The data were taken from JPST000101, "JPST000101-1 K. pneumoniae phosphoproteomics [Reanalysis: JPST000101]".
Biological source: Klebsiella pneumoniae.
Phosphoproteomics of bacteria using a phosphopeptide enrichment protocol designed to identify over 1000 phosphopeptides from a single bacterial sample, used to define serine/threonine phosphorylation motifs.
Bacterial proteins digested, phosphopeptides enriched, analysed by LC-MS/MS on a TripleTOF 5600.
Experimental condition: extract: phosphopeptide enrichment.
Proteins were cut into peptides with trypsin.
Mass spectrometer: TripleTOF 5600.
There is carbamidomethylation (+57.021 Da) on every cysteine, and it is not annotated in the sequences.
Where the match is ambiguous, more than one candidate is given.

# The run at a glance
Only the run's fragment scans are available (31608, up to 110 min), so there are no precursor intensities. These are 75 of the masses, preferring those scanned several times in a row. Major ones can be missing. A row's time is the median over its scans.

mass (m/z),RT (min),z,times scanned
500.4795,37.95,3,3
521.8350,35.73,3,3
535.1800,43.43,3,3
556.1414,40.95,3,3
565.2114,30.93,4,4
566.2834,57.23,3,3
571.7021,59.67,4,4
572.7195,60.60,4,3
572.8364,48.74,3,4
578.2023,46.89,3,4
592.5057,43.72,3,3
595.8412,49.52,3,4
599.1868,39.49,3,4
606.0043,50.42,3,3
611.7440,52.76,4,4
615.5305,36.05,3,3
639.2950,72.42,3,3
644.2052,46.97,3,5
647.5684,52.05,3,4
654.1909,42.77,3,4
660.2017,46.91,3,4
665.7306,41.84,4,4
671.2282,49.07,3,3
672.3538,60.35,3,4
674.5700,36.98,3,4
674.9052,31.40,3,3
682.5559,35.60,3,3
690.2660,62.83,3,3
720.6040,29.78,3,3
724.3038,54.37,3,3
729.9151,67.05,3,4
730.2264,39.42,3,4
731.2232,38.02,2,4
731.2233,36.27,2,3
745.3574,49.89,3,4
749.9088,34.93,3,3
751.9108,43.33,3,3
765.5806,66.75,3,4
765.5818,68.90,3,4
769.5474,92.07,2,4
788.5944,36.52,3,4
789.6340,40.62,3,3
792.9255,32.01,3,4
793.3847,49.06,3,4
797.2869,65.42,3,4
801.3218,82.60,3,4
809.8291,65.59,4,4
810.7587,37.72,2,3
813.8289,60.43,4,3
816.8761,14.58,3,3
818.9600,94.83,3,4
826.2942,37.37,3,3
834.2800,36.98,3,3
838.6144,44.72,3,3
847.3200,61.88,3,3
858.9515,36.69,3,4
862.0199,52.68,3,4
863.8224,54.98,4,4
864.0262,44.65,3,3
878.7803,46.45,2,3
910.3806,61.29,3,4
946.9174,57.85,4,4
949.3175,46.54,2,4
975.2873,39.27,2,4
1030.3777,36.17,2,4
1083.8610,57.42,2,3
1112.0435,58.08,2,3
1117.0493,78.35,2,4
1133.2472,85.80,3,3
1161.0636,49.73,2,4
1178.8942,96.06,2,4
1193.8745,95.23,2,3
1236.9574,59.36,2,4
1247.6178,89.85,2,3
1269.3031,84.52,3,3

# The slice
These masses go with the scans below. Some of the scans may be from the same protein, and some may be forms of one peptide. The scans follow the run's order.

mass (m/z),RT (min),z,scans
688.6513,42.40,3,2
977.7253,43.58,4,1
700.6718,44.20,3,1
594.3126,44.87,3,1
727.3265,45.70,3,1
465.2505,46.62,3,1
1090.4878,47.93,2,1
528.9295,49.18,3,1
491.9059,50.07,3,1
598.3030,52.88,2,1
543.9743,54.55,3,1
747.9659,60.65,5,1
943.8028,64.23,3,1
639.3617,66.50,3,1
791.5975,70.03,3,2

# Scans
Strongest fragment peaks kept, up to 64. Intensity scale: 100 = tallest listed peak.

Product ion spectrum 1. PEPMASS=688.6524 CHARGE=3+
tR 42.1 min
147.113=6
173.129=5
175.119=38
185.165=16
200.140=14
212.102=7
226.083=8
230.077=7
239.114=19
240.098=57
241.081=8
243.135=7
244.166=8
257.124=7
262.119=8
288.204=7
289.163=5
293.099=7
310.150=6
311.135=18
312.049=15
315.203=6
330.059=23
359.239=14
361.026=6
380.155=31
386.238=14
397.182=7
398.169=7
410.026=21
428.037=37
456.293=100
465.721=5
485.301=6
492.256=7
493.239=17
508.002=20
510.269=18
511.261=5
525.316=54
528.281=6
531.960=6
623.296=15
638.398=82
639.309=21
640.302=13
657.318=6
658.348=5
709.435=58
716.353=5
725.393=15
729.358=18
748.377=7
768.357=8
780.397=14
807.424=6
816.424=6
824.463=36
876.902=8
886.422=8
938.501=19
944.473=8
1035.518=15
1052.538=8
Interpretation: QQASLEEQNNDALS(+79.97)PAIR - secure, 99%
Protein: Dihydrolipoyllysine-residue succinyltransferase component of 2-oxoglutarate dehydrogenase complex (odhB, A0AAW9UUF2)
Fragment annotation: 175.119 y1 | 288.204 y2 | 359.239 y3 | 456.293 y4 | 623.296 y5 | 807.424 y7 | 257.124 b2 | 528.281 b5 | 657.318 b6 | 525.316 y5-H3PO4 | 638.398 y6-H3PO4 | 709.435 y7-H3PO4 | 824.463 y8-H3PO4 | 938.501 y9-H3PO4 | 1052.538 y10-H3PO4 | 239.114 b2-H2O | 240.098 b2-NH3 | 310.150 b3-H2O | 311.135 b3-NH3 | 397.182 b4-H2O | 398.169 b4-NH3 | 510.269 b5-H2O | 511.261 b5-NH3 | 639.309 b6-H2O | 640.302 b6-NH3 | 768.357 b7-H2O | 230.077 int ND | 243.135 int LE

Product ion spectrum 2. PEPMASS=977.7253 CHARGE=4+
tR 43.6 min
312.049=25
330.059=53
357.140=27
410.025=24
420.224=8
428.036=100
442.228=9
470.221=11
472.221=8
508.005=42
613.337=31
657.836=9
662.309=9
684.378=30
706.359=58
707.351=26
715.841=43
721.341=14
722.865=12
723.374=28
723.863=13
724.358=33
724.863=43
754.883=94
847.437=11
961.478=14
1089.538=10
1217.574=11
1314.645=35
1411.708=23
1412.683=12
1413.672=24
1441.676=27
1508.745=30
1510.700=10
Interpretation: GSDPIPGAEQYGRPQASAQPQYTPPPQQNYAPQAAAR - probable, 90%
Protein: Periplasmic ligand-binding sensor protein (NCTC204_00418, A0A377ZH76)
Fragment annotation: 613.337 y6 | 684.378 y7 | 847.437 y8 | 961.478 y9 | 1089.538 y10 | 1217.574 y11 | 1314.645 y12 | 657.836 y12^2 | 1411.708 y13 | 706.359 y13^2 | 1508.745 y14 | 754.883 y14^2 | 357.140 b4 | 470.221 b5 | 442.228 a5 | 420.224 int PPPQ

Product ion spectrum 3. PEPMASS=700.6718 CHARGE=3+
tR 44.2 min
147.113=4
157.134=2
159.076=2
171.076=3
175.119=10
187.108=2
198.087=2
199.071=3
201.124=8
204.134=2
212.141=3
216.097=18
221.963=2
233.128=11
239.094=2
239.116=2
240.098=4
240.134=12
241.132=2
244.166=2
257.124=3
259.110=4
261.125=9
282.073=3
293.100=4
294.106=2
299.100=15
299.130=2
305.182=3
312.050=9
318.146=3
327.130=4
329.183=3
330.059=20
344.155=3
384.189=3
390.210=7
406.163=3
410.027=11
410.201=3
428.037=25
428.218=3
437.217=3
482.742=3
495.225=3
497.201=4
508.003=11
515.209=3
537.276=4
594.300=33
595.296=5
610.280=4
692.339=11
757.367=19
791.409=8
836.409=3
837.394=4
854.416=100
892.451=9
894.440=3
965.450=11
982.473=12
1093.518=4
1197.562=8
Interpretation: GTVSTESGALSQQPYGFNTR - probable, 90%
Protein: Osmotically inducible protein C (osmC, A0ABD7NVA1)
Fragment annotation: 175.119 y1 | 390.210 y3 | 537.276 y4 | 594.300 y5 | 757.367 y6 | 854.416 y7 | 982.473 y8 | 1197.562 y10 | 159.076 b2 | 836.409 y7-H2O | 837.394 y7-NH3 | 965.450 y8-NH3 | 1093.518 y9-NH3 | 240.134 b3-H2O | 428.218 b5-H2O | 187.108 int VS | 198.087 int SQ-H2O | 201.124 int TV | 216.097 int SQ | 233.128 int PY-CO | 257.124 int QQ | 261.125 int PY | 318.146 int PYG | 329.183 int LSQ | 344.155 int SQQ

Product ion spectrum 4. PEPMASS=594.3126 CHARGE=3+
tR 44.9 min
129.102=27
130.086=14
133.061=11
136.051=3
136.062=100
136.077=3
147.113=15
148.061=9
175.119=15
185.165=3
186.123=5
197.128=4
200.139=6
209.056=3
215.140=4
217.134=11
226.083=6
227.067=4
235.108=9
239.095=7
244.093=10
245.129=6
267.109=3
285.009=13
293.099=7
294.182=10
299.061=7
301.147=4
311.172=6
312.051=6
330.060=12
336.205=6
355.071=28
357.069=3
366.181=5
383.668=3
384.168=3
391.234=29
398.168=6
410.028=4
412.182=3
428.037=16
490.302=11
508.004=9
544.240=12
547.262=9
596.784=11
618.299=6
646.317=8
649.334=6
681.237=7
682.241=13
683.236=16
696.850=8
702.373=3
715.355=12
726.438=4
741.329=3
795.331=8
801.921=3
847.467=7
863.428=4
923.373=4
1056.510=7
Interpretation: DQGKDPATLEHVVPFK - secure, 99%
Protein: Glucose-6-phosphate isomerase (pgi, A6TGT4)
Fragment annotation: 147.113 y1 | 294.182 y2 | 391.234 y3 | 490.302 y4 | 726.438 y6 | 244.093 b2 | 544.240 b5 | 596.784 b11^2 | 646.317 b12^2 | 129.102 y1-H2O | 130.086 y1-NH3 | 226.083 b2-H2O | 227.067 b2-NH3 | 412.182 b4-NH3 | 336.205 int HVV | 366.181 int EHV | 649.334 int PATLEH

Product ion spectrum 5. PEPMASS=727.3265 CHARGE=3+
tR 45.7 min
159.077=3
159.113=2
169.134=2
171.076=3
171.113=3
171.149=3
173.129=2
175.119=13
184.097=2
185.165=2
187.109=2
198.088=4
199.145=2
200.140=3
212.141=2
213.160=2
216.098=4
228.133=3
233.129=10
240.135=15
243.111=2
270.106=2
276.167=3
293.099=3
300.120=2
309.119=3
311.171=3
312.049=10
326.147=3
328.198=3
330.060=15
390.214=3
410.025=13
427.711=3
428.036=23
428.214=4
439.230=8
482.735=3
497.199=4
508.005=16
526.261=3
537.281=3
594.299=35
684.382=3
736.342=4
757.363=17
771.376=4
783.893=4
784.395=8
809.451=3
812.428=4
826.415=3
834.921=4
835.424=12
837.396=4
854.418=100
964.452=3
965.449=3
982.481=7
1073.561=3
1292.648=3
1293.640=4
Relative to scan 3, the neutral mass is about 79.96 Da heavier. Shared peaks include that scan's b2, y1, y3, y4, y5, y6, y7 and y8.
Interpretation: GTVSTESGALS(+79.97)QQPYGFNTR - favoured, 65%; else GTVSTES(+79.97)GALSQQPYGFNTR - outside chance, 15%; else GTVS(+79.97)TESGALSQQPYGFNTR - outside chance, 10%; else GTVST(+79.97)ESGALSQQPYGFNTR - outside chance, 10%
These differ only in where the modification sits.
Protein: Osmotically inducible protein C (osmC, A0ABD7NVA1)
Fragment annotation (top candidate): 175.119 y1 | 276.167 y2 | 390.214 y3 | 537.281 y4 | 594.299 y5 | 757.363 y6 | 854.418 y7 | 427.711 y7^2 | 982.481 y8 | 159.077 b2 | 837.396 y7-NH3 | 965.449 y8-NH3 | 482.735 y8-H2O^2 | 1292.648 y11-H3PO4 | 240.135 b3-H2O | 428.214 b5-H2O | 159.113 int VS-CO | 187.109 int VS | 198.088 int NT-H2O | 216.098 int NT | 1293.640 y11-H3PO4 M+1

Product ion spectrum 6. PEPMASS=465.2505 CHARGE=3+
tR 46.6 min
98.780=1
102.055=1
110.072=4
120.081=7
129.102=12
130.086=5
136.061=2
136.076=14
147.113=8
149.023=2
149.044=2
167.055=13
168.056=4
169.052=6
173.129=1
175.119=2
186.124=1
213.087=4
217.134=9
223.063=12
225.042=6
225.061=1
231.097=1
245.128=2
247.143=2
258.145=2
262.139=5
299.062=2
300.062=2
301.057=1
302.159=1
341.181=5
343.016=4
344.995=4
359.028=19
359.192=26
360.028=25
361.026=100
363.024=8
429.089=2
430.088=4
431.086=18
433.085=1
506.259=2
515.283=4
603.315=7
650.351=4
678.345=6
Interpretation: KGSIEYIPFPDK - secure, 99%
Protein: ADP-L-glycero-D-manno-heptose-6-epimerase (hldD, Q9XCA1)
Fragment annotation: 147.113 y1 | 262.139 y2 | 359.192 y3 | 506.259 y4 | 603.315 y5 | 302.159 y5^2 | 186.124 b2 | 515.283 b5 | 258.145 b5^2 | 678.345 b6 | 129.102 y1-H2O | 130.086 y1-NH3 | 341.181 y3-H2O | 650.351 a6 | 102.055 immonium E | 120.081 immonium F | 136.076 immonium Y

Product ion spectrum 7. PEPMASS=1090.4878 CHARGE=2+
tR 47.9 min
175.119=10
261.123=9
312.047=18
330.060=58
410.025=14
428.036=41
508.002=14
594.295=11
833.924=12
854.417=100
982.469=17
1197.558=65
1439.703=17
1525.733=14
Interpretation: GTVS(+79.97)TESGALSQQPYGFNTR - uncertain, 45%; else GT(+79.97)VSTESGALSQQPYGFNTR - outside chance, 20%; else GTVST(+79.97)ESGALSQQPYGFNTR - outside chance, 15%; else something unlisted - outside chance, 20%
These differ only in where the modification sits.
Protein: Osmotically inducible protein C (osmC, A0ABD7NVA1)
Fragment annotation (top candidate): 175.119 y1 | 594.295 y5 | 854.417 y7 | 982.469 y8 | 1197.558 y10 | 1525.733 y14 | 261.123 int PY

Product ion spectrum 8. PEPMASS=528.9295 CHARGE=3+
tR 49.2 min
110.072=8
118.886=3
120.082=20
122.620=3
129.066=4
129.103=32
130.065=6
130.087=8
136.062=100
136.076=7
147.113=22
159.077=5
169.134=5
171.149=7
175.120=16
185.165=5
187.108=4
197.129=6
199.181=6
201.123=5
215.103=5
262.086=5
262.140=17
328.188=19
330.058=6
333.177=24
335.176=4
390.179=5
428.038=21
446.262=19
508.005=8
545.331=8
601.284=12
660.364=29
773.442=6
Interpretation: M(+15.99)NKT(+79.97)QLIDVIADK - secure, 99%
Protein: DNA-binding protein HU-alpha (hupA, A6TGQ7)
Fragment annotation: 147.113 y1 | 262.140 y2 | 333.177 y3 | 446.262 y4 | 545.331 y5 | 660.364 y6 | 773.442 y7 | 262.086 b2 | 390.179 b3 | 129.103 y1-H2O | 130.087 y1-NH3 | 328.188 int IDV

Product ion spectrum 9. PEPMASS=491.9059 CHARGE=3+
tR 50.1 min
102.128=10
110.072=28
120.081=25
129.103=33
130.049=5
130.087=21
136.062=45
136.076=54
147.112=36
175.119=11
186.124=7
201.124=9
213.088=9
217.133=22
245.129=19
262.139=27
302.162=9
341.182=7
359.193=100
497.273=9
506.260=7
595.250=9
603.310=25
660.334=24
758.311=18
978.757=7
Compared with scan 6, this peptide measures about 79.97 Da heavier. Recurring here: that scan's b2, y1, y2, y3, y4, y5 and y5^2. Shifted by that mass: that scan's b5 to 595.250, b6 to 758.311.
Interpretation: KGS(+79.97)IEYIPFPDK - secure, 99%
Protein: ADP-L-glycero-D-manno-heptose-6-epimerase (hldD, Q9XCA1)
Fragment annotation: 147.112 y1 | 262.139 y2 | 359.193 y3 | 506.260 y4 | 603.310 y5 | 302.162 y5^2 | 186.124 b2 | 595.250 b5 | 758.311 b6 | 129.103 y1-H2O | 130.087 y1-NH3 | 341.182 y3-H2O | 497.273 b5-H3PO4 | 660.334 b6-H3PO4 | 213.088 int PD | 217.133 int PF-CO | 245.129 int PF | 120.081 immonium F | 136.076 immonium Y

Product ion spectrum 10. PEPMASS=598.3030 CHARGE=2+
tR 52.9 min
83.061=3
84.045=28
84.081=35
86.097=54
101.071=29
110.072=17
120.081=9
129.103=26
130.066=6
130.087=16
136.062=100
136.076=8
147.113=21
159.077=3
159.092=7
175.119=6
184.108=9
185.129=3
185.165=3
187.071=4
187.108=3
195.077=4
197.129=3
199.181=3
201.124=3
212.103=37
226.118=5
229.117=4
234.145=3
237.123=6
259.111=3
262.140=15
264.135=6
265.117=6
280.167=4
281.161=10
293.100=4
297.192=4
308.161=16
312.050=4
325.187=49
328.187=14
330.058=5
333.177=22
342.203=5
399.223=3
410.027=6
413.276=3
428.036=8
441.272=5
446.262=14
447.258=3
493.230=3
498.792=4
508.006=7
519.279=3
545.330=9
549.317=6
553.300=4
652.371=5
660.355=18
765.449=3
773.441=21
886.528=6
Relative to scan 8, the neutral mass is about 389.18 Da lighter. Recurring here: scan 8's y1, y2, y3, y4, y5, y6 and y7.
Interpretation: T(+79.97)QLIDVIADK - secure, 99%
Protein: DNA-binding protein HU-alpha (hupA, A6TGQ7)
Fragment annotation: 147.113 y1 | 262.140 y2 | 333.177 y3 | 446.262 y4 | 545.330 y5 | 660.355 y6 | 773.441 y7 | 886.528 y8 | 129.103 y1-H2O | 130.087 y1-NH3 | 498.792 y9-H2O^2 | 212.103 b2-H3PO4 | 325.187 b3-H3PO4 | 553.300 b5-H3PO4 | 652.371 b6-H3PO4 | 765.449 b7-H3PO4 | 549.317 prec-H3PO4^2 | 159.077 int AD-CO | 185.129 int IA | 187.071 int AD | 201.124 int ID-CO | 229.117 int ID | 328.187 int IDV | 342.203 int LID | 399.223 int DVIA | 441.272 int LIDV | 84.045 immonium Q-NH3 | 84.081 immonium K-NH3 | 86.097 immonium L/I | 101.071 immonium Q

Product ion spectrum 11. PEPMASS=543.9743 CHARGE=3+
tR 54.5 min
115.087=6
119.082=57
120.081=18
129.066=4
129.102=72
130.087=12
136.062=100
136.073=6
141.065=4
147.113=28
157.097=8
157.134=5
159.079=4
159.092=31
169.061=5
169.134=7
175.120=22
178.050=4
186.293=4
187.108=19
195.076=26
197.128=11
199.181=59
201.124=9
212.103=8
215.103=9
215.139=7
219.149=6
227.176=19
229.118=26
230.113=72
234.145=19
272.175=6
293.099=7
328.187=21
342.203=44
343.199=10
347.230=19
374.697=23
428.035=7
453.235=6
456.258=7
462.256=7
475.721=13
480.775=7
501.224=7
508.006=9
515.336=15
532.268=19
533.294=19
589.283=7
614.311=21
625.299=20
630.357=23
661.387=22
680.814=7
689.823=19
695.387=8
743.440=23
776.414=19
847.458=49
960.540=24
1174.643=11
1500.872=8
Interpretation: TQLIDVIADKADLSK - secure, 99%
Protein: DNA-binding protein HU-alpha (hupA, A6TGQ7)
Fragment annotation: 147.113 y1 | 234.145 y2 | 347.230 y3 | 462.256 y4 | 533.294 y5 | 661.387 y6 | 776.414 y7 | 847.458 y8 | 960.540 y9 | 480.775 y9^2 | 1174.643 y11 | 230.113 b2 | 343.199 b3 | 129.102 y1-H2O | 130.087 y1-NH3 | 212.103 b2-H2O | 328.187 int IDV | 342.203 int LID

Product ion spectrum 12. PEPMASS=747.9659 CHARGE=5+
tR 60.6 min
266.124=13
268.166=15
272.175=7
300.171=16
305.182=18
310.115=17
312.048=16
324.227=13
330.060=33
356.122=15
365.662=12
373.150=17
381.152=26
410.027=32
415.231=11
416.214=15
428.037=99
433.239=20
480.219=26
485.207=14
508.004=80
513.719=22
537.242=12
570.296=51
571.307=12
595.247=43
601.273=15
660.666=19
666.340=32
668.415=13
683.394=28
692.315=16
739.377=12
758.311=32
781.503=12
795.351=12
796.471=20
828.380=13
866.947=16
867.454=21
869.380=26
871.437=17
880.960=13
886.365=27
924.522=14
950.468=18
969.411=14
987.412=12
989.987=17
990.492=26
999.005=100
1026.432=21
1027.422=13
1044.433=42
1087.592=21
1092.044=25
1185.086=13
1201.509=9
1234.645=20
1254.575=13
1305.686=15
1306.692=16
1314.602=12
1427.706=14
Interpretation: N(+0.98)GHAVDYQTGPIIWGEPGTNGQHAFYQLIHQGTK - probable, 95%
Protein: Glucose-6-phosphate isomerase (pgi, A6TGT4)
Fragment annotation: 305.182 y3 | 433.239 y4 | 570.296 y5 | 683.394 y6 | 796.471 y7 | 924.522 y8 | 1087.592 y9 | 1234.645 y10 | 1305.686 y11 | 871.437 y15^2 | 950.468 y17^2 | 999.005 y18^2 | 666.340 y18^3 | 1092.044 y20^2 | 1185.086 y21^2 | 310.115 b3 | 381.152 b4 | 480.219 b5 | 595.247 b6 | 758.311 b7 | 886.365 b8 | 987.412 b9 | 1044.433 b10 | 1254.575 b12 | 415.231 y4-H2O | 416.214 y4-NH3 | 989.987 y18-H2O^2 | 990.492 y18-NH3^2 | 969.411 b9-H2O | 485.207 b9-H2O^2 | 1026.432 b10-H2O | 1027.422 b10-NH3 | 513.719 b10-H2O^2 | 266.124 int QH | 268.166 int GPI | 272.175 int IW-CO | 300.171 int IW | 324.227 int PII | 373.150 int WGE | 1306.692 y11 M+1

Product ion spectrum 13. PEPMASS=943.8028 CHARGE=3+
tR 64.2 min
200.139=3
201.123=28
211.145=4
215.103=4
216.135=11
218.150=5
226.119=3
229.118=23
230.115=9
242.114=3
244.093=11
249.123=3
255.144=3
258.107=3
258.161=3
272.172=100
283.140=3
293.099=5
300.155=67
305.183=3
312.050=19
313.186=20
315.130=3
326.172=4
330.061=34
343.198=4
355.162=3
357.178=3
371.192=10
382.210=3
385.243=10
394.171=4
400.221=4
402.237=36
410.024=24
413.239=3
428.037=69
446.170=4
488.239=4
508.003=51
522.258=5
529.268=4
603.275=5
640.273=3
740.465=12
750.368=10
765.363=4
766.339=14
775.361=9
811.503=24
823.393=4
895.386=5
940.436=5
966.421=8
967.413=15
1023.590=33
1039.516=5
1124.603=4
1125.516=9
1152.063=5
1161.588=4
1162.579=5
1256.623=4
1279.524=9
Interpretation: ALDIAGDICIYTNHFHTIEELPSKA with an M+1 precursor - favoured, 75%; else something unlisted - outside chance, 25%
Protein: ATP-dependent protease subunit HslV (hslV, A6TGC2), if the peptide is right
Fragment annotation: 218.150 y2 | 305.183 y3 | 402.237 y4 | 258.161 y5^2 | 1124.603 y10 | 300.155 b3 | 413.239 b4 | 200.139 y2-H2O | 201.123 y2-NH3 | 1256.623 y22-NH3^2 | 385.243 a4

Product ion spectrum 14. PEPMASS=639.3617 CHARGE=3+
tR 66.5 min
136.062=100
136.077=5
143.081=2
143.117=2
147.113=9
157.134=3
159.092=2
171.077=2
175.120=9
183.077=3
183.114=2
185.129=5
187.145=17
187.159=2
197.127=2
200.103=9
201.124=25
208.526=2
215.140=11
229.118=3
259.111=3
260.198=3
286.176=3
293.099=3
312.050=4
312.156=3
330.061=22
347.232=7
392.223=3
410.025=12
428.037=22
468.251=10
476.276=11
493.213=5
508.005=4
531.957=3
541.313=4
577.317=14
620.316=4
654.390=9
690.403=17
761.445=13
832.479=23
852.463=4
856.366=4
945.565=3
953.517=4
Interpretation: AQAKAALESTLAAITESLK - secure, 99%
Protein: DNA-binding protein HU-alpha (hupA, A6TGQ7)
Fragment annotation: 147.113 y1 | 260.198 y2 | 347.232 y3 | 476.276 y4 | 577.317 y5 | 690.403 y6 | 761.445 y7 | 832.479 y8 | 945.565 y9 | 200.103 b2 | 541.313 b6 | 654.390 b7 | 392.223 b8^2 | 183.077 b2-NH3 | 852.463 b9-H2O | 953.517 b10-H2O | 286.176 int TLA

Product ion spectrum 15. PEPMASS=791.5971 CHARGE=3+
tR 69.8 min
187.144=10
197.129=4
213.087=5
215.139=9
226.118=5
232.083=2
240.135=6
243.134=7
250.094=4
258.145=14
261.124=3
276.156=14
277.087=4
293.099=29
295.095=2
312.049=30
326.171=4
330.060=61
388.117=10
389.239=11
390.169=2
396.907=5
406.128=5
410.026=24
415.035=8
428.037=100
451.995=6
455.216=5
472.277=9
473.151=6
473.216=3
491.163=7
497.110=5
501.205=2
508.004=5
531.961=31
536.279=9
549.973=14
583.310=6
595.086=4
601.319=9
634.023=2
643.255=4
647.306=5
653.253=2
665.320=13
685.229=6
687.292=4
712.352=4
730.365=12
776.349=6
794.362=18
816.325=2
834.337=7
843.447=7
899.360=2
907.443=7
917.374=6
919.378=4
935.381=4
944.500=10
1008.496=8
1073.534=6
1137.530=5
Interpretation: unknown

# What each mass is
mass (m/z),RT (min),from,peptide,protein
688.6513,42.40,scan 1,QQASLEEQNNDALS(+79.97)PAIR,odhB
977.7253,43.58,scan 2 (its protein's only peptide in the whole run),GSDPIPGAEQYGRPQASAQPQYTPPPQQNYAPQAAAR,Periplasmic ligand-binding sensor protein (A0A377ZH76) (rests on one peptide)
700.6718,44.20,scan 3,GTVSTESGALSQQPYGFNTR,osmC
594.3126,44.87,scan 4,DQGKDPATLEHVVPFK,pgi
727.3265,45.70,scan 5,GTVSTESGALS(+79.97)QQPYGFNTR (site uncertain),osmC
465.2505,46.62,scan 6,KGSIEYIPFPDK,hldD
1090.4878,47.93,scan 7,GTVS(+79.97)TESGALSQQPYGFNTR (site uncertain),osmC
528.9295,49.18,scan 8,M(+15.99)NKT(+79.97)QLIDVIADK,hupA
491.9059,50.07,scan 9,KGS(+79.97)IEYIPFPDK,hldD
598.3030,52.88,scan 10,T(+79.97)QLIDVIADK,hupA
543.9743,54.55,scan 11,TQLIDVIADKADLSK,hupA
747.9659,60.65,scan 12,N(+0.98)GHAVDYQTGPIIWGEPGTNGQHAFYQLIHQGTK,pgi
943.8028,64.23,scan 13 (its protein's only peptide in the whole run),ALDIAGDICIYTNHFHTIEELPSKA with an M+1 precursor (uncertain),"hslV, if the peptide is right (rests on one peptide)"
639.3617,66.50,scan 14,AQAKAALESTLAAITESLK,hupA
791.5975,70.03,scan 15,not assigned,-

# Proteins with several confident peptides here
- Scans 4 and 12: 2 peptides of Glucose-6-phosphate isomerase (pgi, A6TGT4). These scans cover residues 364-397 and 446-461 of its 549 residues.
- Scans 8, 10, 11 and 14: 4 peptides of DNA-binding protein HU-alpha (hupA, A6TGQ7). These scans cover residues 1-37 of its 90 residues.